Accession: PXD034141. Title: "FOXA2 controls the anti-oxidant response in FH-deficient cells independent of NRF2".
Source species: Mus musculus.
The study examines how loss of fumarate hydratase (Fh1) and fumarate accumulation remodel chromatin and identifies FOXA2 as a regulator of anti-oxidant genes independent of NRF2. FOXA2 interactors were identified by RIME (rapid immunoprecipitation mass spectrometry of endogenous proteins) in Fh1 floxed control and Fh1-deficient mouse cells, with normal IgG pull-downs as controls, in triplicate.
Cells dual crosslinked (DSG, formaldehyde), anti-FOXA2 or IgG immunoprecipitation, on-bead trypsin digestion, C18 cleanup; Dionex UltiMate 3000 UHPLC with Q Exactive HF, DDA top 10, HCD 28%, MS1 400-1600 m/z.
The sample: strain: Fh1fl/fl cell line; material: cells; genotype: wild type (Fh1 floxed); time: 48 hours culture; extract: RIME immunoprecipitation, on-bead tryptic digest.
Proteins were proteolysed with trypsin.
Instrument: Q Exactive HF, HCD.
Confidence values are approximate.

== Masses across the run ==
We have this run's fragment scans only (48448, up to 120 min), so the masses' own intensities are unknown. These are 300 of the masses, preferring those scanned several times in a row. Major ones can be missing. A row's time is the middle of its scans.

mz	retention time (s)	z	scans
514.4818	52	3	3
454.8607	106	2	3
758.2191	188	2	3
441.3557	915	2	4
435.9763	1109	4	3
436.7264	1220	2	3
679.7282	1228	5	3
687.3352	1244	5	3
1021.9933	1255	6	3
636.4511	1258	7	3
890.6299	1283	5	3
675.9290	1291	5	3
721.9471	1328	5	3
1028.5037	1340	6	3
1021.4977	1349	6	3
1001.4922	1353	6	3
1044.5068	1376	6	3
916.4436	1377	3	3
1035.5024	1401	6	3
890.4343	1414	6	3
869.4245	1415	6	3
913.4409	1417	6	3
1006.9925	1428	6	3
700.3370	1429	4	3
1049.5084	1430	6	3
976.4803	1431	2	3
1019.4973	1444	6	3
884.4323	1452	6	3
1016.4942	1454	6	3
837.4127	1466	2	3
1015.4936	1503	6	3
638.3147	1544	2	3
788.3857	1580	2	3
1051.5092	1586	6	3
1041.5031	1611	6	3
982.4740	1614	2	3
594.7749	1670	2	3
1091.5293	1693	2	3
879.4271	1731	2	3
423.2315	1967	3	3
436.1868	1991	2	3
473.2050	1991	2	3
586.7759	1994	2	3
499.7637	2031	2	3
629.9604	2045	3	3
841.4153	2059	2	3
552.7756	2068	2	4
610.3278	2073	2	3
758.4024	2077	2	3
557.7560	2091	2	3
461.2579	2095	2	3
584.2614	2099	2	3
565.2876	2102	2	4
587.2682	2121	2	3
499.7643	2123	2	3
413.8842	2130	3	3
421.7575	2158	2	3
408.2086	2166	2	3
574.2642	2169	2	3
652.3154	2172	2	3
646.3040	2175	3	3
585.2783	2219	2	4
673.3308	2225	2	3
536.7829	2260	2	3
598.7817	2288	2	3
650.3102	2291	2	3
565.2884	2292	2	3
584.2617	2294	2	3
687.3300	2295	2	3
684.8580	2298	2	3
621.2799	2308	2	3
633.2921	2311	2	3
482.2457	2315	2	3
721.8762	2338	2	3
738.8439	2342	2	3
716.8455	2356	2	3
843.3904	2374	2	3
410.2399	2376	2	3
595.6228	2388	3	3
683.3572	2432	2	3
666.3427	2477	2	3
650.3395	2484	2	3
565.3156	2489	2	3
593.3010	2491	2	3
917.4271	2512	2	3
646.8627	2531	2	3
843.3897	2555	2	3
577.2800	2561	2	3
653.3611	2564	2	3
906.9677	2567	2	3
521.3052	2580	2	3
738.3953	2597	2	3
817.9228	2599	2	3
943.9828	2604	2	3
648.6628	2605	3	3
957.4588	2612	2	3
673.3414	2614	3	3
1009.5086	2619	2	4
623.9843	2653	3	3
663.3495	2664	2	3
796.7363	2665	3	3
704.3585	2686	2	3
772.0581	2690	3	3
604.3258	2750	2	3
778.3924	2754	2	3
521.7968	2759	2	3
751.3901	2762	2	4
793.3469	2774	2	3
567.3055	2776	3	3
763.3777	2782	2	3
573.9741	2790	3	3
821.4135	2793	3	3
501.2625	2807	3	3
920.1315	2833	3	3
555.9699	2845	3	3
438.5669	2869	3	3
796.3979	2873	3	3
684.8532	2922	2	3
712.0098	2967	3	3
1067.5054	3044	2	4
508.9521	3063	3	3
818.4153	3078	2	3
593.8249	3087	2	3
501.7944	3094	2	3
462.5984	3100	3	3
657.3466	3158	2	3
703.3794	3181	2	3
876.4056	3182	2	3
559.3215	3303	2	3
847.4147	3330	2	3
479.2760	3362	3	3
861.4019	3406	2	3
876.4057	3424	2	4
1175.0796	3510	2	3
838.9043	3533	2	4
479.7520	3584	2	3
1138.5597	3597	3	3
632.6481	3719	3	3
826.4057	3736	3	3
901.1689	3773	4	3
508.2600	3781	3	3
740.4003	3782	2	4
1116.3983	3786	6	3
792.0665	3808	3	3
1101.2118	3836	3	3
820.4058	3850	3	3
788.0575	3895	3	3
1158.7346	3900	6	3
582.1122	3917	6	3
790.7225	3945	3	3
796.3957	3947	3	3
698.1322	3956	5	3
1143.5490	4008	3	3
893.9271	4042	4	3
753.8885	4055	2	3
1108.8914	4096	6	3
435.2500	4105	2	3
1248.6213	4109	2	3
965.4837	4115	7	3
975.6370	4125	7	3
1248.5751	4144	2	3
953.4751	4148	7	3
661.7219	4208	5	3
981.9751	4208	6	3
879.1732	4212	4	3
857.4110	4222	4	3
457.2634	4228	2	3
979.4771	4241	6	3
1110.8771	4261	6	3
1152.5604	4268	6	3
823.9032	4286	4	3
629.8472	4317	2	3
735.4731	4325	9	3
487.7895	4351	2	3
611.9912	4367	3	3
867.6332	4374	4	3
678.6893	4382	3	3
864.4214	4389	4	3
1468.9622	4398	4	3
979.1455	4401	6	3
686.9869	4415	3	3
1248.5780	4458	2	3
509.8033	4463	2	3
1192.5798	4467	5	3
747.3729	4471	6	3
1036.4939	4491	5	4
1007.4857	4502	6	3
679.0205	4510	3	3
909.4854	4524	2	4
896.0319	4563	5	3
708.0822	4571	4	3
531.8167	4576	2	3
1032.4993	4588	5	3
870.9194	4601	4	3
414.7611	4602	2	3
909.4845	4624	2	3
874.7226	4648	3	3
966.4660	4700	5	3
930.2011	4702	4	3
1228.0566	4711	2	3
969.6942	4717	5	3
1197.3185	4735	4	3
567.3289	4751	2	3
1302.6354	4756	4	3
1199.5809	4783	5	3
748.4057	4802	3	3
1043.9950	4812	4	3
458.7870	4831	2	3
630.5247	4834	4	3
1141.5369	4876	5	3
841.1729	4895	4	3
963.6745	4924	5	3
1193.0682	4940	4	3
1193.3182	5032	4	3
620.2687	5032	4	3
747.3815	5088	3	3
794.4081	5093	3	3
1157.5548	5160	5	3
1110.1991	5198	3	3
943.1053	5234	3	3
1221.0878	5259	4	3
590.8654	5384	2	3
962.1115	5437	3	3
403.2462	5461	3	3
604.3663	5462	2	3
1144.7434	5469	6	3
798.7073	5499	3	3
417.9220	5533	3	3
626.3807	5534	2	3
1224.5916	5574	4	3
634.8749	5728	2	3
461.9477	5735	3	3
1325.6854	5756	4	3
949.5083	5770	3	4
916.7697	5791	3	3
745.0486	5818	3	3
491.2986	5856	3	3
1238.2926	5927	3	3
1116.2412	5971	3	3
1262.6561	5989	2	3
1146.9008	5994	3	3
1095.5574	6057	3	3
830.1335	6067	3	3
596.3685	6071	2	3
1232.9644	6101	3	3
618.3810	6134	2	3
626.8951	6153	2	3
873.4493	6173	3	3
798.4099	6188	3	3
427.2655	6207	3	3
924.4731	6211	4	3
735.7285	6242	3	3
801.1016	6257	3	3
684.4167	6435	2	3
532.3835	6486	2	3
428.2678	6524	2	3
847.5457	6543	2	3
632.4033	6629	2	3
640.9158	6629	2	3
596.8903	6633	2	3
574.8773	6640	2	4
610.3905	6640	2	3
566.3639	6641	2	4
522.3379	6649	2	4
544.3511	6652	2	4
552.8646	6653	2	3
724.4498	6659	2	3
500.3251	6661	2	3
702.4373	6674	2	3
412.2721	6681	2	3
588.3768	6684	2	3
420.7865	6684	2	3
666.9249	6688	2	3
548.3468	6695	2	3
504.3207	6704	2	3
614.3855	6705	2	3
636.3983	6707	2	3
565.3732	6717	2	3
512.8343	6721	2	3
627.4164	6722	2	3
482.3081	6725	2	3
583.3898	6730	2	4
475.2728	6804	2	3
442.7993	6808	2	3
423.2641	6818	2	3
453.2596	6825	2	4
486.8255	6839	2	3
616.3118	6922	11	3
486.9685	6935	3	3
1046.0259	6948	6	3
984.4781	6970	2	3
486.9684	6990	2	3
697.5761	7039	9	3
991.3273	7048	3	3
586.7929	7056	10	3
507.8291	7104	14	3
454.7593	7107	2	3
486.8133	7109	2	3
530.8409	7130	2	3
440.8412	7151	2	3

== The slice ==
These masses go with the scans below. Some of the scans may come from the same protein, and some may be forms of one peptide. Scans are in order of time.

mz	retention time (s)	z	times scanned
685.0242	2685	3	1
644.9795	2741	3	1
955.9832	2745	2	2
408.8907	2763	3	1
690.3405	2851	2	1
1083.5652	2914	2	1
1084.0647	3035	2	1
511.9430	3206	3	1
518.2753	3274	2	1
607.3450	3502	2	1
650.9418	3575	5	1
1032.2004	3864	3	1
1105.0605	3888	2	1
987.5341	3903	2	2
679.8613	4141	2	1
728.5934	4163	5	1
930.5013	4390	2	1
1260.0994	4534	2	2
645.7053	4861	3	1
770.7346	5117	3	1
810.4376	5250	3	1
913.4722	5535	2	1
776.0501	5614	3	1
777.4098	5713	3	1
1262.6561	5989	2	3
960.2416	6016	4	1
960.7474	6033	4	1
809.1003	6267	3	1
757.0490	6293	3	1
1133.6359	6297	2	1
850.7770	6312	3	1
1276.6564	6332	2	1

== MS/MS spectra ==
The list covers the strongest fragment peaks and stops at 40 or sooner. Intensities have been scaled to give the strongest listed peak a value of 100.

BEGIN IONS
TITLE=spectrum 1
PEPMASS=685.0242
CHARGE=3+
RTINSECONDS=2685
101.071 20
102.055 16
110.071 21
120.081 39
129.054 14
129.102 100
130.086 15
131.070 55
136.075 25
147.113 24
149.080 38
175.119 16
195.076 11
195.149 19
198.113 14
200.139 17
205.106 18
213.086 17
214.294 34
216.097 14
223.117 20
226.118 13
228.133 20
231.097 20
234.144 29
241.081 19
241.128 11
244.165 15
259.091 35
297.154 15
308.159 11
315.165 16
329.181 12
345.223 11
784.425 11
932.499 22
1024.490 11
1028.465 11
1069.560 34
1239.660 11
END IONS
Assignments:
101.071  Q immonium
102.055  a1
110.071  H immonium
129.102  y1-H2O
130.086  y1-NH3
147.113  y1
231.097  a2
234.144  y2
241.081  b2-H2O
259.091  b2
329.181  internal LNT
784.425  y14++
932.499  y8
1069.560  y9
1239.660  y11
Possible identities:
1) EELNTQVAVHSEQIQISK [90%]
Source protein: Keratin, type I cytoskeletal 19 (Krt19, P19001) (or a close relative)

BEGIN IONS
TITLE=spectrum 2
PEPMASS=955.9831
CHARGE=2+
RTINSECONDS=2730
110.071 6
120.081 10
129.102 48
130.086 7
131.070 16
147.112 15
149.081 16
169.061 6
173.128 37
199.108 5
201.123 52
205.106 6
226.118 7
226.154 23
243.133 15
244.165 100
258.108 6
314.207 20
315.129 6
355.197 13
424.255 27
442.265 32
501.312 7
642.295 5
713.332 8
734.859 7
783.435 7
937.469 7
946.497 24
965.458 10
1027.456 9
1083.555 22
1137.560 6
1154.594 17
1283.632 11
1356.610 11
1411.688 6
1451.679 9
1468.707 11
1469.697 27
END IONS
Assignments:
110.071  H immonium
129.102  y1-H2O
130.086  y1-NH3
147.112  y1
173.128  a2
199.108  internal PT
201.123  b2
226.154  y2-H2O
243.133  internal LE
244.165  y2
258.108  internal QE
314.207  b3
315.129  internal EGQ
424.255  y4-H2O
442.265  y4
734.859  y13++
783.435  y7
937.469  a9
946.497  y8
965.458  b9
1083.555  y9
1137.560  y10-NH3
1154.594  y10
1283.632  y11
1356.610  b12
1411.688  y12
1451.679  b13-H2O
1468.707  y13
1469.697  b13
Possible identities:
1) SLLEGQEAHYNNLPTPK [99%]
Source protein: Keratin, type I cytoskeletal 19 (Krt19, P19001) (or a close relative)

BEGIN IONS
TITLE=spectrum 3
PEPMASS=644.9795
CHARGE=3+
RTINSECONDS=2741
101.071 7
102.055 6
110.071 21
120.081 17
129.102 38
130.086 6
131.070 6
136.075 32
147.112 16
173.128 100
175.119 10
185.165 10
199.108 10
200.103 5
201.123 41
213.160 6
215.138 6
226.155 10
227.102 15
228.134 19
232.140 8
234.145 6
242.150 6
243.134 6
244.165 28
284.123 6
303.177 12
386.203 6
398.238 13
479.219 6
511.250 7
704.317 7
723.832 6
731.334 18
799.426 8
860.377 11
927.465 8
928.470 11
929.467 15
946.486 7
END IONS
Assignments:
101.071  Q immonium
102.055  E immonium
110.071  H immonium
129.102  y1-H2O
130.086  y1-NH3
136.075  Y immonium
147.112  y1
173.128  a2
199.108  internal PT
201.123  b2
226.155  y2-H2O
228.134  internal NL
244.165  y2
929.467  y8-NH3
946.486  y8
Possible identities:
1) SLLEGQEAHYNNLPTPK, carrying a sodium ion in place of a proton (+21.982 Da) at an undetermined site [40%]
Source protein: Keratin, type I cytoskeletal 19 (Krt19, P19001) (or a close relative), if the peptide is right

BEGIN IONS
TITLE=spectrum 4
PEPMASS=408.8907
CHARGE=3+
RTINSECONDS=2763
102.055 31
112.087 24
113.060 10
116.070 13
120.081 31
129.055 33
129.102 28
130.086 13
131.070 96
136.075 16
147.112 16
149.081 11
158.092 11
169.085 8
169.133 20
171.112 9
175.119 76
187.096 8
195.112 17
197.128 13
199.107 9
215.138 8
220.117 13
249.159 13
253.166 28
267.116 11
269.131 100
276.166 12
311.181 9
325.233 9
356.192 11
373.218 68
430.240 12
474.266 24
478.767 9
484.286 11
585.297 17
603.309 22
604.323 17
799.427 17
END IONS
Assignments:
102.055  E immonium
112.087  R-NH3 immonium
120.081  F immonium
136.075  Y immonium
158.092  y1-NH3
175.119  y1
249.159  a2
276.166  y2
356.192  y3-NH3
373.218  y3
474.266  y4
Possible identities:
1) YIFVEVTPTR [85%]
Source protein: Mitochondrial import inner membrane translocase subunit Tim21 (Timm21, Q8CCM6)

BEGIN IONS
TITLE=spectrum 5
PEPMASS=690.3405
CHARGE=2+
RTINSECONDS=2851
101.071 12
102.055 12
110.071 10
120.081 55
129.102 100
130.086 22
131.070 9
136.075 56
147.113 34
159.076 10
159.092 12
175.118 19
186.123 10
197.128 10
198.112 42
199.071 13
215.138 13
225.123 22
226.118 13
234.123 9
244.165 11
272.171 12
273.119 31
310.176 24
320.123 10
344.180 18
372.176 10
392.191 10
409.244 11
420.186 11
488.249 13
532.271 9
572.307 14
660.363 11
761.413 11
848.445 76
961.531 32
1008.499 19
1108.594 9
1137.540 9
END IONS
Assignments:
102.055  E immonium
129.102  y1-H2O
130.086  y1-NH3
136.075  Y immonium
147.113  y1
215.138  a1
310.176  y2
344.180  a2
372.176  b2
409.244  y3
572.307  y4
1008.499  y8
1137.540  y9
Possible identities:
1) K[Glutaryl]ESYSVYVYK [90%]
Source protein: Histone H2B type 1-C/E/G (H2bc4, Q6ZWY9) (or a close relative)

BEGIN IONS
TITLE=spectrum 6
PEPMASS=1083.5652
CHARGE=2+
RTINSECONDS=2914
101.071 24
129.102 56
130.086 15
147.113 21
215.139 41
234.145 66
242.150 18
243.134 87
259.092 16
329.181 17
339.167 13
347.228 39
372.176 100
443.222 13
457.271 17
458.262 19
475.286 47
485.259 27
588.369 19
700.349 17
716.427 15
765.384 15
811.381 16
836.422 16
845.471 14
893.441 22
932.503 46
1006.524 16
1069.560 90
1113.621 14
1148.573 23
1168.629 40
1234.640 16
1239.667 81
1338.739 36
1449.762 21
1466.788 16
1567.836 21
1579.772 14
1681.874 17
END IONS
Relative to scan 1, this peptide measures about 113.07 Da heavier. Shared peaks include scan 1's y1, y2, y8, y9 and y11.
Assignments:
101.071  Q immonium
129.102  y1-H2O
130.086  y1-NH3
147.113  y1
215.139  a2
234.145  y2
242.150  internal QI
243.134  b2
259.092  internal EE
329.181  internal LNT
347.228  y3
372.176  b3
443.222  internal NTQV
457.271  y4-H2O
458.262  y4-NH3
475.286  y4
485.259  b4
588.369  y5
700.349  b6
716.427  y6
811.381  b7-NH3
845.471  y7
932.503  y8
1069.560  y9
1168.629  y10
1234.640  b11
1239.667  y11
1338.739  y12
1449.762  y13-NH3
1466.788  y13
1567.836  y14
1681.874  y15
Possible identities:
1) IEELNTQVAVHSEQIQISK [90%]
Source protein: Keratin, type I cytoskeletal 19 (Krt19, P19001) (or a close relative)

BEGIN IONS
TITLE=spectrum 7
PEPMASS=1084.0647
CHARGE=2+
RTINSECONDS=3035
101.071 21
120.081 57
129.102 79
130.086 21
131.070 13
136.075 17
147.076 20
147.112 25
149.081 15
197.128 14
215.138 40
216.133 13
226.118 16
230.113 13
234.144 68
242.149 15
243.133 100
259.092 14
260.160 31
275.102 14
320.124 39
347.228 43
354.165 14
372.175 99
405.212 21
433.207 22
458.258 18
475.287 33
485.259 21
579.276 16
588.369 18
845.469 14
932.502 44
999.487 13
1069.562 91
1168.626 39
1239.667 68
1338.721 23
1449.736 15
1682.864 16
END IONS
Against scan 6, this peptide measures about 1.00 Da heavier. The peaks in common include that scan's y3, y4, y5, y7, y8, y9, y10 and y11. Moved by the same mass: that scan's y15 to 1682.864.
Assignments:
101.071  Q immonium
129.102  y1-H2O
130.086  y1-NH3
147.112  y1
215.138  a2
216.133  y2-H2O
230.113  internal TQ
234.144  y2
242.149  internal QI
243.133  b2
259.092  internal EE
347.228  y3
354.165  b3-H2O
372.175  b3
458.258  y4-NH3
475.287  y4
485.259  b4
588.369  y5
845.469  y7
932.502  y8
999.487  b9
1069.562  y9
1168.626  y10
1239.667  y11
1682.864  y15
Possible identities:
1) IEELN[Deamidated]TQVAVHSEQIQISK [60%]
2) IEELNTQ[Deamidated]VAVHSEQIQISK [40%]
Source protein: Keratin, type I cytoskeletal 19 (Krt19, P19001) (or a close relative)

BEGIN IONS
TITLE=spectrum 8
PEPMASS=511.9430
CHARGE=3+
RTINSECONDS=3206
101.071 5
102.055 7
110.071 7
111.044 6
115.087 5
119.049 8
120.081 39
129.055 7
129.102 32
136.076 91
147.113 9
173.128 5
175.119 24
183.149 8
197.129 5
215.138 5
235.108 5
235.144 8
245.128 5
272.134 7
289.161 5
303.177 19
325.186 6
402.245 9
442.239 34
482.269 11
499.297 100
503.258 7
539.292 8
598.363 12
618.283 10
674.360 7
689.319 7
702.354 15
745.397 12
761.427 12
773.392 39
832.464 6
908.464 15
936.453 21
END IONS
Assignments:
136.076  Y immonium
175.119  y1
197.129  internal VP
235.108  internal YA
272.134  y2-NH3
289.161  y2
325.186  internal PLN
402.245  y3
442.239  b4
482.269  y4-NH3
499.297  y4
539.292  b5
598.363  y5
674.360  a6
702.354  b6
745.397  a7
761.427  y6
773.392  b7
832.464  y7
908.464  a8
936.453  b8
Possible identities:
1) GRLDPYAYVPLNR [99%]
Source protein: RRP12-like protein (Rrp12, Q6P5B0)

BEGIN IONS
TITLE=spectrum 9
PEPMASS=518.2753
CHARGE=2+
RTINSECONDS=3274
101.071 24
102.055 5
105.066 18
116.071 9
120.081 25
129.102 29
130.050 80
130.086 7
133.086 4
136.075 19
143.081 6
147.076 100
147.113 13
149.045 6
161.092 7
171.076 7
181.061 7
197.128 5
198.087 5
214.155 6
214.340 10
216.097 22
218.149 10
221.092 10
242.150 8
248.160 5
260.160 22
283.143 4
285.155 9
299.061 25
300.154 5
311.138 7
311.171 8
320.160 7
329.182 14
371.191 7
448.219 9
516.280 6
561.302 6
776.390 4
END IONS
Assignments:
101.071  Q immonium
130.050  y1-NH3
136.075  Y immonium
147.076  y1
198.087  internal SQ-H2O
216.097  internal SQ
221.092  b2
242.150  y2-H2O
260.160  y2
285.155  internal GVQ
311.171  internal QLS-H2O
320.160  b3
329.182  internal QLS
371.191  y3-NH3
448.219  b4
561.302  b5
776.390  b7
Possible identities:
1) YGVQLSQIQ [99%]
Source protein: Keratin, type I cytoskeletal 19 (Krt19, P19001) (or a close relative)

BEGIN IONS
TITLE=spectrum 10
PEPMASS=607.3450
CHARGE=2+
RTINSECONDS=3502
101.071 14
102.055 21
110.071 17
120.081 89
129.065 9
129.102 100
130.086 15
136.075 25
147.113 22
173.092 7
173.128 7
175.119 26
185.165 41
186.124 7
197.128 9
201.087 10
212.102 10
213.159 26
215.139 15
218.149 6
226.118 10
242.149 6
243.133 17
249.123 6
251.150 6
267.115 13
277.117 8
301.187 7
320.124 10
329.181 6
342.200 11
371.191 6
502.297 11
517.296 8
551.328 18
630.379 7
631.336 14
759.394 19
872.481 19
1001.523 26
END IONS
Assignments:
101.071  Q immonium
102.055  E immonium
175.119  y1
185.165  a2
213.159  b2
342.200  b3
371.191  internal ELQ
502.297  y4
631.336  y5
759.394  y6
872.481  y7
1001.523  y8
Possible identities:
1) VLELQEVIDR [99%]
Source protein: Liprin-alpha 1 (Ppfia1, B8QI33)

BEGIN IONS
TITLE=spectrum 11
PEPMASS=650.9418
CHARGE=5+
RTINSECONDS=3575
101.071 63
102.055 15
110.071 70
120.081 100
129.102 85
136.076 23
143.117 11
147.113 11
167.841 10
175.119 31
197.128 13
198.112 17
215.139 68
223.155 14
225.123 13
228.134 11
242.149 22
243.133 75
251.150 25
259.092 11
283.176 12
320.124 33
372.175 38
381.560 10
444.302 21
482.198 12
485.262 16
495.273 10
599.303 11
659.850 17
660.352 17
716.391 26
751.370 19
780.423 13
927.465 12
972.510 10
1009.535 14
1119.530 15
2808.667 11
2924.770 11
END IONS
Assignments:
101.071  Q immonium
102.055  E immonium
110.071  H immonium
175.119  y1
215.139  a2
225.123  b2-H2O
228.134  internal LN
242.149  internal QI
243.133  b2
259.092  internal EE
372.175  b3
444.302  y3
482.198  internal HSEQ
485.262  b4
495.273  y8++
599.303  b5
659.850  y10++
660.352  y10++ M+1
716.391  y11++
780.423  y12++
927.465  b8
972.510  y8-NH3
Possible identities:
1) IEELNTQVAVHSEQIQISK[Glutaryl]TEVTDLRR [40%]
Source protein: Keratin, type I cytoskeletal 19 (Krt19, P19001) (or a close relative), if the peptide is right

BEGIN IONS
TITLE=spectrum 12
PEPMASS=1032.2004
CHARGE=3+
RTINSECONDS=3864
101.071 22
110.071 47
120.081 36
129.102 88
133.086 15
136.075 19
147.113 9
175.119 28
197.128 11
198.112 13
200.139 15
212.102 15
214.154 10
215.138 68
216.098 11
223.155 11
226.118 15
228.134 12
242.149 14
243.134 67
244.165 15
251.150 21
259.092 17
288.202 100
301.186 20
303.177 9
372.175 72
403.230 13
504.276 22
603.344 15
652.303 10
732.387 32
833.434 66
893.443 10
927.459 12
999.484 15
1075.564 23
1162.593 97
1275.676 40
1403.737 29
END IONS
Relative to scan 6, this peptide measures about 928.46 Da heavier. Shared peaks include scan 6's b2 and b3. Shifted by that mass: scan 6's y1 to 1075.564 (y8 here), y2 to 1162.593 (y9 here), y3 to 1275.676 (y10 here), y4 to 1403.737 (y11 here).
Assignments:
101.071  Q immonium
110.071  H immonium
175.119  y1
200.139  internal LN-CO
214.154  internal QI-CO
215.138  a2
216.098  internal NT
228.134  internal LN
242.149  internal QI
243.134  b2
259.092  internal EE
288.202  y2
372.175  b3
403.230  y3
504.276  y4
603.344  y5
732.387  y6
833.434  y7
1075.564  y8
1162.593  y9
1275.676  y10
1403.737  y11
Possible identities:
1) IEELNTQVAVHSEQIQISK[Glutaryl]TEVTDLR [90%]
Source protein: Keratin, type I cytoskeletal 19 (Krt19, P19001) (or a close relative)

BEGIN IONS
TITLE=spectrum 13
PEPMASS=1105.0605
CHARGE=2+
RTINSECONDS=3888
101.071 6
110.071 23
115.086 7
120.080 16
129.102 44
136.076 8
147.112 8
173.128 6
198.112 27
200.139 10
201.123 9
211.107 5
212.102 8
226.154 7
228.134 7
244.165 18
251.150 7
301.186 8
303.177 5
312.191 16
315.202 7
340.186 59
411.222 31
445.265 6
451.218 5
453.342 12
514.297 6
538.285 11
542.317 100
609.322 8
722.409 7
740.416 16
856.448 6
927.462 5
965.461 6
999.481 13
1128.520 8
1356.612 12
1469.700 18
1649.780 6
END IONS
Assignments:
101.071  Q immonium
110.071  H immonium
136.076  Y immonium
173.128  a2
201.123  b2
312.191  internal LPT
411.222  internal PK[Glutaryl]A
445.265  y3
538.285  internal PTPK[Glutaryl]
542.317  y4
609.322  internal PTPK[Glutaryl]A
722.409  y6-H2O
740.416  y6
965.461  b9
1128.520  b10
1356.612  b12
1469.700  b13
1649.780  b15-H2O
Possible identities:
1) SLLEGQEAHYNNLPTPK[Glutaryl]AI [40%]
Source protein: Keratin, type I cytoskeletal 19 (Krt19, P19001) (or a close relative), if the peptide is right

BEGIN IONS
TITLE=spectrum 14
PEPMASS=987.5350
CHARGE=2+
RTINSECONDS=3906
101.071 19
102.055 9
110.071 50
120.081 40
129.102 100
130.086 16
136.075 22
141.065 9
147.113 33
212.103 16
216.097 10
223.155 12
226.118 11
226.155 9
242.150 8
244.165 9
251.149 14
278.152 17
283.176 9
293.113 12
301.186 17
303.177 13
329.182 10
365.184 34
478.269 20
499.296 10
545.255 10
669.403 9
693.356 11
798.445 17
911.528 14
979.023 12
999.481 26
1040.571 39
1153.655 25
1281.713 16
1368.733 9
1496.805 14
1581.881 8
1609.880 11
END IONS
Assignments:
101.071  Q immonium
102.055  E immonium
129.102  y1-H2O
130.086  y1-NH3
147.113  y1
216.097  internal QS
242.150  internal LQ
278.152  y2
329.182  internal LQS
365.184  y3
478.269  y4
499.296  b4
669.403  b6
693.356  y6
798.445  b7
911.528  b8
979.023  precursor-NH3++
1040.571  b9
1153.655  b10
1281.713  b11
1368.733  b12
1496.805  b13
1609.880  b14
Possible identities:
1) RTLQGLEIELQSQLSMK [50%]
2) RTIQGLEIELQSQLSMK [50%]
Source protein: Keratin, type I cytoskeletal 19 (Krt19, P19001) (or a close relative)

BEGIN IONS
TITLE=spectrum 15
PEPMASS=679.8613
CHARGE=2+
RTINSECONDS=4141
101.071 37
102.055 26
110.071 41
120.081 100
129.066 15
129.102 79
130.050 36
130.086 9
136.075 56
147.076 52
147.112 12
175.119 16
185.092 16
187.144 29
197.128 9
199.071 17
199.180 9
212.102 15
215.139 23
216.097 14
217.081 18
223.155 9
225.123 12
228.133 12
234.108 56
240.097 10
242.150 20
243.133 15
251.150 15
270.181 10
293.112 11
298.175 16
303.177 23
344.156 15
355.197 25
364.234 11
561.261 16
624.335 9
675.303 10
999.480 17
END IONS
Assignments:
101.071  Q immonium
102.055  E immonium
129.066  y1-H2O
130.050  y1-NH3
147.076  y1
187.144  a2
197.128  b2-H2O
215.139  b2
216.097  y2-H2O
217.081  y2-NH3
234.108  y2
344.156  y3-H2O
624.335  b6-H2O
999.480  y9-NH3
Possible identities:
1) TLQGLEIELQSQ [40%]
2) TIQGLEIELQSQ [40%]
Source protein: Keratin, type I cytoskeletal 19 (Krt19, P19001) (or a close relative), if the peptide is right

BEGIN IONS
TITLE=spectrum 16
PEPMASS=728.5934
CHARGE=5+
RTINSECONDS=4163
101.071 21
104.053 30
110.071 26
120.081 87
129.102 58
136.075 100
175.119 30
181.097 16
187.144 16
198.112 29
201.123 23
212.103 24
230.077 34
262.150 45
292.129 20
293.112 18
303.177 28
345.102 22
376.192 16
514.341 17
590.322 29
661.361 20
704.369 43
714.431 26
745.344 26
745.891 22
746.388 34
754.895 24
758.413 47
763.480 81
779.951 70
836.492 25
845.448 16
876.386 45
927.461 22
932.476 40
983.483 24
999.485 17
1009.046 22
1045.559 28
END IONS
Assignments:
101.071  Q immonium
104.053  M immonium
120.081  F immonium
136.075  Y immonium
175.119  y1
303.177  y2
661.361  y11++
758.413  y6
845.448  y7
932.476  y8
Possible identities:
1) DPMNRMEIFRLNTIPLFVQLLYSSVENIQR picked at isotope +2 [45%]
2) DPMNRMEIFRLN[Deamidated]TIPLFVQLLYSSVENIQR picked at isotope +1 [5%]
Source protein: Junction plakoglobin (Jup, Q02257), if the peptide is right

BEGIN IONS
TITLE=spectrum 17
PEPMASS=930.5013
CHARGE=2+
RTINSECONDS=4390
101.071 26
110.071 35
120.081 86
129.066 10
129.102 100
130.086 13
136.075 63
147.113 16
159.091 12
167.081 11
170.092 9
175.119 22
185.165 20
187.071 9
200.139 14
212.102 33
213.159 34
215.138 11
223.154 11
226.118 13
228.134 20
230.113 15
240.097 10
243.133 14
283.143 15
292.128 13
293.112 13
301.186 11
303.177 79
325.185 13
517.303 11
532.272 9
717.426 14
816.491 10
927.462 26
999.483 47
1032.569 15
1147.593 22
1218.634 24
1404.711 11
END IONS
Assignments:
101.071  Q immonium
159.091  W immonium
175.119  y1
185.165  a2
213.159  b2
517.303  y4
717.426  y6
816.491  y7
1032.569  y9
1147.593  y10
1218.634  y11
1404.711  y12
Possible identities:
1) LVLEWADSEVTVQTLR picked at isotope +1 [99%]
Source protein: Probable RNA-binding protein 19 (Rbm19, Q8R3C6)

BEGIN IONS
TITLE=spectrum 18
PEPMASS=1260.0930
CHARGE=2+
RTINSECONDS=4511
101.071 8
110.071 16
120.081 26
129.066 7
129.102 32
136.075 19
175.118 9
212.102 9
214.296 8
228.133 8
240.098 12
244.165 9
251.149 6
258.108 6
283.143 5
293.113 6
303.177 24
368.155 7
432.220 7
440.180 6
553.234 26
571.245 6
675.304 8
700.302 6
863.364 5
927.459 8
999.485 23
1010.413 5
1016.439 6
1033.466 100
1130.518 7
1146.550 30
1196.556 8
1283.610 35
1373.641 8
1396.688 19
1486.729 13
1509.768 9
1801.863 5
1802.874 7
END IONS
Assignments:
101.071  Q immonium
110.071  H immonium
120.081  F immonium
136.075  Y immonium
175.118  y1
212.102  internal PN
240.098  b2-H2O
251.149  internal LH
258.108  b2
293.113  internal YE
303.177  y2
368.155  b3-H2O
432.220  y3
440.180  internal FYE
553.234  b5-H2O
571.245  b5
675.304  y5
700.302  b6-H2O
863.364  b7-H2O
1010.413  b8
1016.439  y8-NH3
1033.466  y8
1146.550  y9
1283.610  y10
1373.641  b11
1396.688  y11
1486.729  b12
1509.768  y12
Possible identities:
1) EQQNAFYEILHLPNFNEEQR [75%]

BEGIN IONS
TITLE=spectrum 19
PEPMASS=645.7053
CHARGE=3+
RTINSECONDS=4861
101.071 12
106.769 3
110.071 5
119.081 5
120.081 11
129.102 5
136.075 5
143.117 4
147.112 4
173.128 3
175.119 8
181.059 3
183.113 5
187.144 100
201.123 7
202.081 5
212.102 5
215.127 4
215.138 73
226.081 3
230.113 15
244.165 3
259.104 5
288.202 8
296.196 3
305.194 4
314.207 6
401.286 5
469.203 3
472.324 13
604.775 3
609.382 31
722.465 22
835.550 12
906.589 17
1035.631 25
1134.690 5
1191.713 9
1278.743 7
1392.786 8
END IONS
Assignments:
101.071  Q immonium
110.071  H immonium
173.128  internal VT-CO
175.119  y1
183.113  internal VT-H2O
187.144  a2
201.123  internal VT
202.081  internal NS
212.102  internal TQ-H2O
215.138  b2
230.113  internal TQ
259.104  internal NSG
288.202  y2
296.196  b3-H2O
305.194  y5++
314.207  b3
401.286  y3
472.324  y4
609.382  y5
722.465  y6
835.550  y7
906.589  y8
1035.631  y9
1134.690  y10
1191.713  y11
1278.743  y12
1392.786  y13
Possible identities:
1) TLVTQNSGVEALIHAILR [99%]
Source protein: Junction plakoglobin (Jup, Q02257)

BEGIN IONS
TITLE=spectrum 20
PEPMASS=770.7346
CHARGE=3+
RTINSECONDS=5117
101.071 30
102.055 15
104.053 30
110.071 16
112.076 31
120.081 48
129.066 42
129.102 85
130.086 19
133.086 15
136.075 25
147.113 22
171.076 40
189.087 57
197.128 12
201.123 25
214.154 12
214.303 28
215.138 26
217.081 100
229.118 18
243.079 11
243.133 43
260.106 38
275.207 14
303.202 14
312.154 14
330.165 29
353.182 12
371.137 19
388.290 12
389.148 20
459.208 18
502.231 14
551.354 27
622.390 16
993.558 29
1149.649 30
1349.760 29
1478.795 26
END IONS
Assignments:
101.071  Q immonium
102.055  E immonium
104.053  M immonium
129.102  y1-H2O
130.086  y1-NH3
136.075  Y immonium
147.113  y1
189.087  a2
217.081  b2
275.207  y2
312.154  b3-H2O
330.165  b3
371.137  internal EMQ-H2O
388.290  y3
389.148  internal EMQ
459.208  b4
502.231  internal LEMQ
551.354  y4
622.390  y5
993.558  y8
Possible identities:
1) TDLEMQIEQLNEELAYLKK picked at isotope +2 [95%]
Source protein: Keratin, type I cytoskeletal 15 (Krt15, Q61414) (or a close relative), a common contaminant

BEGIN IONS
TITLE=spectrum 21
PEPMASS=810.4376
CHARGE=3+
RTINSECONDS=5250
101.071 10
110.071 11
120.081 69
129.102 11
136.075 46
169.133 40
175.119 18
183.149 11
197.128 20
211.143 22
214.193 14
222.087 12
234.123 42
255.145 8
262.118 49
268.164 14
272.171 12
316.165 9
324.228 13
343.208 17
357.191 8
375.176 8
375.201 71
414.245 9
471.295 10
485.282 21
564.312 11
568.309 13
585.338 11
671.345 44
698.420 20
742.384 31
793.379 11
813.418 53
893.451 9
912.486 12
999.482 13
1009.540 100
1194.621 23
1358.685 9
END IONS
Assignments:
101.071  Q immonium
120.081  F immonium
136.075  Y immonium
169.133  internal PV-CO
175.119  y1
183.149  internal LP-CO
197.128  internal PV
211.143  internal LP
234.123  a2
255.145  y2-NH3
262.118  b2
268.164  internal PVA
272.171  y2
324.228  internal LPI
343.208  y3
357.191  b3-H2O
375.201  b3
414.245  y4
471.295  internal FLPI
485.282  y5
568.309  b5-NH3
585.338  b5
671.345  y7
698.420  b6
742.384  y8
813.418  y9
912.486  y10
1009.540  y11
1194.621  y13
Possible identities:
1) NFLPILFNLYGQPVAAGEAAAPR [99%]
Source protein: RRP12-like protein (Rrp12, Q6P5B0)

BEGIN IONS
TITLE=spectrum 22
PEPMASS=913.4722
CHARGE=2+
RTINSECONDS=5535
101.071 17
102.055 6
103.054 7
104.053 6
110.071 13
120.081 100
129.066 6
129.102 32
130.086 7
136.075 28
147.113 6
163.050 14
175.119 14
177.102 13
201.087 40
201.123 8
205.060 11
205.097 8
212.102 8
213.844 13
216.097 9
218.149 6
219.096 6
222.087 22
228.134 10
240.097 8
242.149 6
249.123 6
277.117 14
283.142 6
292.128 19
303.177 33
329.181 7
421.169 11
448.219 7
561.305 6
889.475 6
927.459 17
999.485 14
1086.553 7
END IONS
Assignments:
101.071  Q immonium
102.055  E immonium
120.081  F immonium
136.075  Y immonium
201.087  y2-H2O
219.096  y2
292.128  internal SGF
329.181  internal QLS
421.169  internal SGFE
448.219  b4
561.305  b5
889.475  b8
1086.553  b10-H2O
Possible identities:
1) YGVQLSQIQSVISGFEA [85%]
Source protein: Keratin, type I cytoskeletal 19 (Krt19, P19001) (or a close relative)

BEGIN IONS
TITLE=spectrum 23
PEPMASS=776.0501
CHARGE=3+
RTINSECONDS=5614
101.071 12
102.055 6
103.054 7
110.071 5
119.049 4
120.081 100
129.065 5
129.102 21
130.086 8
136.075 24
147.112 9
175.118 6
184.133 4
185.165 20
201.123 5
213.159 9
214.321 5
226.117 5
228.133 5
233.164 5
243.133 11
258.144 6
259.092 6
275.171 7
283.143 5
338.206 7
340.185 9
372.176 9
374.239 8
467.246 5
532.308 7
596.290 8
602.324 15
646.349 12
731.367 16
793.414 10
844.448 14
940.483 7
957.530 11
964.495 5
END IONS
Assignments:
101.071  Q immonium
120.081  F immonium
129.102  y1-H2O
130.086  y1-NH3
147.112  y1
185.165  a2
201.123  internal SL
213.159  b2
228.133  internal VQ
258.144  y2-NH3
275.171  y2
374.239  y3
532.308  y5
646.349  y6
793.414  y7
940.483  y8
Possible identities:
1) VIFSGSLDFFSDAFFNSAVQK [90%]
Source protein: Dolichyl-diphosphooligosaccharide--protein glycosyltransferase 48 kDa subunit (Ddost, O54734)

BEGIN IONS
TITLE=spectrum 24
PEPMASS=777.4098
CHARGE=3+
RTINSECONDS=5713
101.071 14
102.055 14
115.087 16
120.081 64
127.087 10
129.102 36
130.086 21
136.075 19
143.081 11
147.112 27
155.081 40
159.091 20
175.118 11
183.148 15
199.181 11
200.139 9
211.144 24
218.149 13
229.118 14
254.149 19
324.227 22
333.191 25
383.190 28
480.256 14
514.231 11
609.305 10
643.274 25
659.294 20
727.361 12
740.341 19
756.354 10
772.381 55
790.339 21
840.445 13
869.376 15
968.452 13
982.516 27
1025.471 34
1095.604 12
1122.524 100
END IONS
Assignments:
102.055  E immonium
115.087  a2
120.081  F immonium
127.087  internal PG-CO
129.102  y1-H2O
130.086  y1-NH3
143.081  b2
147.112  y1
155.081  internal PG
159.091  W immonium
183.148  internal LP-CO
211.144  internal LP
229.118  internal LD
254.149  internal PGV
324.227  internal LPL
333.191  y2
383.190  internal PGVE
480.256  y3
514.231  internal PGVEM
609.305  y4
643.274  internal PGVEME
659.294  b7
740.341  y5
772.381  b8
869.376  y6
968.452  y7
982.516  b10
1025.471  y8
1095.604  b11
1122.524  y9
Possible identities:
1) AALDSSNLPLLLPGVEMEFWK [99%]
Source protein: URB2 ribosome biogenesis 2 homolog (S. cerevisiae) (Urb2, E9Q7L1)

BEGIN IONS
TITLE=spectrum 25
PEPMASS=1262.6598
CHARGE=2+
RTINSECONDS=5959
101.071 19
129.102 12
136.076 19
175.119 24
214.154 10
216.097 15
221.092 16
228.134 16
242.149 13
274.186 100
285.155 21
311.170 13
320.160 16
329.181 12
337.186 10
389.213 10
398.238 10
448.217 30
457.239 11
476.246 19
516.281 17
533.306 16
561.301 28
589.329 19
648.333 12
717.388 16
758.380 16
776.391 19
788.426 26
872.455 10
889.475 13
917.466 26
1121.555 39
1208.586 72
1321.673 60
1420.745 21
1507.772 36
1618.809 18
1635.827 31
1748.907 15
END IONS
Against scan 22, the neutral mass is about 698.38 Da heavier. Shared peaks include scan 22's b4, b5 and b8. Moved by the same mass: scan 22's y2 to 917.466 (y8 here).
Assignments:
101.071  Q immonium
136.076  Y immonium
175.119  y1
214.154  internal QL-CO
216.097  internal SQ
221.092  b2
228.134  internal VQ
242.149  internal QL
274.186  y2
285.155  internal GVQ
311.170  internal QLS-H2O
320.160  b3
329.181  internal QLS
389.213  y3
398.238  internal GVQL
448.217  b4
457.239  internal QLSQ
476.246  y4
533.306  a5
561.301  b5
589.329  y5
648.333  b6
717.388  y6
758.380  b7-H2O
776.391  b7
788.426  y7
872.455  b8-NH3
889.475  b8
917.466  y8
1121.555  y10
1208.586  y11
1321.673  y12
1420.745  y13
1507.772  y14
1618.809  y15-NH3
1635.827  y15
1748.907  y16
Possible identities:
1) YGVQLSQIQSVISGFEAQLSDVR [99%]
Source protein: Keratin, type I cytoskeletal 19 (Krt19, P19001) (or a close relative)

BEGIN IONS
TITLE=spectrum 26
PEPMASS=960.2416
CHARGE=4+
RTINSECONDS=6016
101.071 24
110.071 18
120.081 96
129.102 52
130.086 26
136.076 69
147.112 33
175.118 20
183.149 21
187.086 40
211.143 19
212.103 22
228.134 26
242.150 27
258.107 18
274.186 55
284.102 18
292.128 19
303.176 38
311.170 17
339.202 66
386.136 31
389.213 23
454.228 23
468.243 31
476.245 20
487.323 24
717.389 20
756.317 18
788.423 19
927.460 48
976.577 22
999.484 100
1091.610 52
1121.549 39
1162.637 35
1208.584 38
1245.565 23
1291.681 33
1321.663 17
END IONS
Assignments:
101.071  Q immonium
120.081  F immonium
136.076  Y immonium
175.118  y1
274.186  y2
292.128  internal SGF
389.213  y3
476.245  y4
717.389  y6
788.423  y7
1121.549  y10
1208.584  y11
1321.663  y12
Possible identities:
1) AALEGTLAETEARYGVQLSQIQSVISGFEAQLSDVR picked at isotope +1 [45%]
2) AALEGTLAETEARYGVQ[Deamidated]LSQIQSVISGFEAQLSDVR [15%]
3) AALEGTLAETEARYGVQLSQIQ[Deamidated]SVISGFEAQLSDVR [15%]
4) AALEGTLAETEARYGVQLSQ[Deamidated]IQSVISGFEAQLSDVR [15%]
Source protein: Keratin, type I cytoskeletal 19 (Krt19, P19001) (or a close relative)

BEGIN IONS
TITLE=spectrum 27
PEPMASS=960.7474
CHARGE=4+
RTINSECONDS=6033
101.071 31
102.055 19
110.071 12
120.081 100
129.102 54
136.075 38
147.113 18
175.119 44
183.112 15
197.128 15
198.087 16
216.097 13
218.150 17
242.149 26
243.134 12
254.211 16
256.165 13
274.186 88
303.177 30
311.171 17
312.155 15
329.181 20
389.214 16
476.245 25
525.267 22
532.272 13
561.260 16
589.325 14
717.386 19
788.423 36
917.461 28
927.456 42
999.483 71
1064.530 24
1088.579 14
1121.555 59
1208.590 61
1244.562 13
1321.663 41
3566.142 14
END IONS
Assignments:
101.071  Q immonium
102.055  E immonium
120.081  F immonium
136.075  Y immonium
175.119  y1
198.087  internal SQ-H2O
216.097  internal SQ
242.149  internal QL
243.134  internal LE
256.165  b3
274.186  y2
311.171  internal QLS-H2O
329.181  internal QLS
389.214  y3
476.245  y4
525.267  b6-H2O
589.325  y5
717.386  y6
788.423  y7
917.461  y8
1064.530  y9
1121.555  y10
1208.590  y11
1321.663  y12
Possible identities:
1) AALEGTLAETEARYGVQLSQIQSVISGFEAQLSDVR picked at isotope +3 [80%]
Source protein: Keratin, type I cytoskeletal 19 (Krt19, P19001) (or a close relative), if the peptide is right

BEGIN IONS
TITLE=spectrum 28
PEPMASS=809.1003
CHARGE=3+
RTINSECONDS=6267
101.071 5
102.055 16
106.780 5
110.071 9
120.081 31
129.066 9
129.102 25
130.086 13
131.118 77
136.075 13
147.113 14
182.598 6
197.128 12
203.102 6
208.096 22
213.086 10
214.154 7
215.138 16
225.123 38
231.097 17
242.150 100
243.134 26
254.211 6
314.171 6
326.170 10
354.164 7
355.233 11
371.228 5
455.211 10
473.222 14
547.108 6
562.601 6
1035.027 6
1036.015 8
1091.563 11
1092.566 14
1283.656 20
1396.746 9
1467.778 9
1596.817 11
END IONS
Assignments:
101.071  a1
102.055  E immonium
129.102  y1-H2O
130.086  y1-NH3
136.075  Y immonium
147.113  y1
214.154  a2
225.123  b2-NH3
242.150  b2
355.233  b3
371.228  internal ELK
473.222  y4-NH3
1035.027  y17++
1091.563  y18++
Possible identities:
1) QLIVKQYQAAYEQELKDDLK picked at isotope +2 [60%]
Source protein: Annexin A3 (Anxa3, O35639), if the peptide is right

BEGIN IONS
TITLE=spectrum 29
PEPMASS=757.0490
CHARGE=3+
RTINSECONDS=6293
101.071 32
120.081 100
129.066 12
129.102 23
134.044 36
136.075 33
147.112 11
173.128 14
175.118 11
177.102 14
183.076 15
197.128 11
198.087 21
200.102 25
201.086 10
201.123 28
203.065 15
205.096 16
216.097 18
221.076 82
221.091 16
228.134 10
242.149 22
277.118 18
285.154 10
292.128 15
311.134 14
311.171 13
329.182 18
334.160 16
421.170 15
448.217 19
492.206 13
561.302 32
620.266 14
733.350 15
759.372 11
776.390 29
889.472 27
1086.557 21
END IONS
Against scan 25, this peptide measures about 255.18 Da lighter. Shared peaks include that scan's b2, b4, b5, b7 and b8.
Assignments:
101.071  Q immonium
120.081  F immonium
134.044  y1
136.075  Y immonium
173.128  internal LS-CO
177.102  internal GF-CO
183.076  internal EA-H2O
198.087  internal SQ-H2O
200.102  internal AQ
201.086  internal EA
201.123  internal LS
203.065  y2-H2O
205.096  internal GF
216.097  internal SQ
221.076  y2
221.091  b2
228.134  internal VQ
242.149  internal QL
277.118  internal FE
285.154  internal GVQ
292.128  internal SGF
311.171  internal QLS-H2O
329.182  internal QLS
334.160  y3
421.170  internal SGFE
448.217  b4
561.302  b5
759.372  b7-NH3
776.390  b7
889.472  b8
1086.557  b10-H2O
Possible identities:
1) YGVQLSQIQSVISGFEAQLSD [90%]
Source protein: Keratin, type I cytoskeletal 19 (Krt19, P19001) (or a close relative)

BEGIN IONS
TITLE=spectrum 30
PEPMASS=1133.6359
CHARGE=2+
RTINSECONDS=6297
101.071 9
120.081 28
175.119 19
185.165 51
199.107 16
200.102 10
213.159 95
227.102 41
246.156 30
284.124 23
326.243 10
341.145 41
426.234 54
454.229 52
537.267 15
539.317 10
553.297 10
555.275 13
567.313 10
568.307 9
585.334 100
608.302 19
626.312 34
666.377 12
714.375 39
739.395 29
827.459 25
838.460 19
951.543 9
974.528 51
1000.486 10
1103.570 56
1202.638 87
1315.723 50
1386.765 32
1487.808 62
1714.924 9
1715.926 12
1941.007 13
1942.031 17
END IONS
Assignments:
120.081  F immonium
175.119  y1
185.165  a2
199.107  internal PE-CO
213.159  b2
227.102  internal PE
246.156  y2
284.124  internal PEG
326.243  b3
341.145  internal PEGG
454.229  internal PEGGI
555.275  internal PEGGIT
568.307  y5-NH3
585.334  y5
666.377  b7
714.375  y6
827.459  y7
951.543  b10
974.528  y8
1103.570  y9
1202.638  y10
1315.723  y11
1386.765  y12
1487.808  y13
1714.924  y16
1715.926  y16 M+1
Possible identities:
1) VLLPEGGITAIVEFLEPLEAR [99%]
Source protein: Probable RNA-binding protein 19 (Rbm19, Q8R3C6)

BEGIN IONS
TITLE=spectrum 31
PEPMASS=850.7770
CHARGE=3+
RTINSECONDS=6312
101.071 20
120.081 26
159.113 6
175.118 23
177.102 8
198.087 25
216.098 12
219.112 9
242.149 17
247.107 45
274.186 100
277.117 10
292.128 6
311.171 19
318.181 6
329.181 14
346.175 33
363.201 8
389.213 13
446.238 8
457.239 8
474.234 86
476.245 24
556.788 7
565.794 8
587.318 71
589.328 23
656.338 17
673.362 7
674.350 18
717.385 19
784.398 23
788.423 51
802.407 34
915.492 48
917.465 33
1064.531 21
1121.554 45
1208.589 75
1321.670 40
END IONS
Relative to scan 25, the neutral mass is about 26.00 Da heavier. Recurring here: that scan's y4, y5, y6, y7, y8, y10, y11 and y12. Moved by the same mass: scan 25's b4 to 474.234, b5 to 587.318, b6 to 674.350, b7 to 802.407, b8 to 915.492.
Assignments:
101.071  Q immonium
120.081  F immonium
175.118  y1
198.087  internal SQ-H2O
216.098  internal SQ
219.112  a2
242.149  internal QL
247.107  b2
274.186  y2
277.117  internal FE
292.128  internal SGF
311.171  internal QLS-H2O
318.181  a3
329.181  internal QLS
346.175  b3
389.213  y3
446.238  a4
457.239  internal QLSQ
474.234  b4
476.245  y4
587.318  b5
589.328  y5
656.338  b6-H2O
674.350  b6
717.385  y6
784.398  b7-H2O
788.423  y7
802.407  b7
915.492  b8
917.465  y8
1064.531  y9
1121.554  y10
1208.589  y11
1321.670  y12
Possible identities:
1) [Delta:H(2)C(2)]-YGVQLSQIQSVISGFEAQLSDVR [90%]
Source protein: Keratin, type I cytoskeletal 19 (Krt19, P19001) (or a close relative)

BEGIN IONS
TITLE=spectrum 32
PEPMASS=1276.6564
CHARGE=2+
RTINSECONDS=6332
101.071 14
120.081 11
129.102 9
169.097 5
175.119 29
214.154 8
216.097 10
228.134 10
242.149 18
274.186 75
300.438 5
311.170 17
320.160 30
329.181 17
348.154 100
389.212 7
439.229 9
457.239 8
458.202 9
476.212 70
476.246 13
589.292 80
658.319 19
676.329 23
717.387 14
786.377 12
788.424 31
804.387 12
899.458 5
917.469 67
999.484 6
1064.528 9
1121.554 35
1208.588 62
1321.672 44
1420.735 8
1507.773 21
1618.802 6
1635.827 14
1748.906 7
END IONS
Compared with scan 25, this peptide measures about 27.99 Da heavier. Shared peaks include that scan's y6, y7, y10, y11, y12, y13, y14 and y16. Shifted by that mass: that scan's b3 to 348.154, b4 to 476.212, b5 to 589.292, b6 to 676.329, b7 to 804.387.
Assignments:
101.071  Q immonium
120.081  F immonium
175.119  y1
214.154  internal QL-CO
216.097  internal SQ
228.134  internal VQ
242.149  internal QL
274.186  y2
311.170  internal QLS-H2O
320.160  a3
329.181  internal QLS
348.154  b3
389.212  y3
457.239  internal QLSQ
458.202  b4-H2O
476.212  b4
476.246  y4
589.292  b5
658.319  b6-H2O
676.329  b6
717.387  y6
786.377  b7-H2O
788.424  y7
804.387  b7
899.458  b8-H2O
917.469  b8
1064.528  y9
1121.554  y10
1208.588  y11
1321.672  y12
1420.735  y13
1507.773  y14
1618.802  b15-NH3
1635.827  b15
1748.906  y16
Possible identities:
1) [Formyl]-YGVQLSQIQSVISGFEAQLSDVR [90%]
Source protein: Keratin, type I cytoskeletal 19 (Krt19, P19001) (or a close relative)

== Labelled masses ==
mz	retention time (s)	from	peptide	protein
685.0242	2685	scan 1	EELNTQVAVHSEQIQISK	Krt19 (or a close relative)
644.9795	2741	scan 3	SLLEGQEAHYNNLPTPK plus a sodium ion in place of a proton (+21.982 Da), site not determined (only a guess)	Krt19 (or a close relative), if the peptide is right
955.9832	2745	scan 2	SLLEGQEAHYNNLPTPK	Krt19 (or a close relative)
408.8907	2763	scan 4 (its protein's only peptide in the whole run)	YIFVEVTPTR	Timm21 (rests on one peptide)
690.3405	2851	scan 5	K[Glutaryl]ESYSVYVYK	H2bc4 (or a close relative)
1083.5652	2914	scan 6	IEELNTQVAVHSEQIQISK	Krt19 (or a close relative)
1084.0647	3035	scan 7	IEELN[Deamidated]TQVAVHSEQIQISK (site uncertain)	Krt19 (or a close relative)
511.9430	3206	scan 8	GRLDPYAYVPLNR	Rrp12
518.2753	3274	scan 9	YGVQLSQIQ	Krt19 (or a close relative)
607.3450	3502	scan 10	VLELQEVIDR	Ppfia1
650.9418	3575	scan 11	IEELNTQVAVHSEQIQISK[Glutaryl]TEVTDLRR (only a guess)	Krt19 (or a close relative), if the peptide is right
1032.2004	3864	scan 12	IEELNTQVAVHSEQIQISK[Glutaryl]TEVTDLR	Krt19 (or a close relative)
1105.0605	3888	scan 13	SLLEGQEAHYNNLPTPK[Glutaryl]AI (only a guess)	Krt19 (or a close relative), if the peptide is right
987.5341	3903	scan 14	RTLQGLEIELQSQLSMK (I or L uncertain)	Krt19 (or a close relative)
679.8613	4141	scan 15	TLQGLEIELQSQ (only a guess)	Krt19 (or a close relative), if the peptide is right
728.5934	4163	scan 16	DPMNRMEIFRLNTIPLFVQLLYSSVENIQR picked at isotope +2 (only a guess)	Jup, if the peptide is right
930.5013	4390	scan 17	LVLEWADSEVTVQTLR picked at isotope +1	Rbm19
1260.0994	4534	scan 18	EQQNAFYEILHLPNFNEEQR (uncertain)	-
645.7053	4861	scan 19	TLVTQNSGVEALIHAILR	Jup
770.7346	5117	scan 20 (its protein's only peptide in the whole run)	TDLEMQIEQLNEELAYLKK picked at isotope +2	Krt15 (or a close relative), a contaminant (rests on one peptide)
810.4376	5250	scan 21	NFLPILFNLYGQPVAAGEAAAPR	Rrp12
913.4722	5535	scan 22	YGVQLSQIQSVISGFEA	Krt19 (or a close relative)
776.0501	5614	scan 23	VIFSGSLDFFSDAFFNSAVQK	Ddost
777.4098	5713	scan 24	AALDSSNLPLLLPGVEMEFWK	Urb2
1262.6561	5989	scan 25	YGVQLSQIQSVISGFEAQLSDVR	Krt19 (or a close relative)
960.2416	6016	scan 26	AALEGTLAETEARYGVQLSQIQSVISGFEAQLSDVR picked at isotope +1 (uncertain)	Krt19 (or a close relative)
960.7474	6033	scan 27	AALEGTLAETEARYGVQLSQIQSVISGFEAQLSDVR picked at isotope +3 (uncertain)	Krt19 (or a close relative), if the peptide is right
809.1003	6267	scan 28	QLIVKQYQAAYEQELKDDLK picked at isotope +2 (uncertain)	Anxa3, if the peptide is right
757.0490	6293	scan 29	YGVQLSQIQSVISGFEAQLSD	Krt19 (or a close relative)
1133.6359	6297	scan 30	VLLPEGGITAIVEFLEPLEAR	Rbm19
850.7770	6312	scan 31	[Delta:H(2)C(2)]-YGVQLSQIQSVISGFEAQLSDVR	Krt19 (or a close relative)
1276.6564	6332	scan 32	[Formyl]-YGVQLSQIQSVISGFEAQLSDVR	Krt19 (or a close relative)

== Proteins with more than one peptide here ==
- Scans 1, 2, 6, 7, 9, 12, 14, 22, 25, 26, 29, 31 and 32: 10 peptides of Keratin, type I cytoskeletal 19 (Krt19, P19001). These scans cover residues 278-356 and 385-401 of its 403 residues. 1 of the peptides could also come from a close relative. Scans 3, 11, 13, 15 and 27 may belong here too.
- Scans 8 and 21: 2 peptides of RRP12-like protein (Rrp12, Q6P5B0). These scans cover residues 689-711 and 1243-1255 of its 1295 residues.
- Scans 17 and 30: 2 peptides of Probable RNA-binding protein 19 (Rbm19, Q8R3C6). These scans cover residues 613-633 and 897-912 of its 952 residues.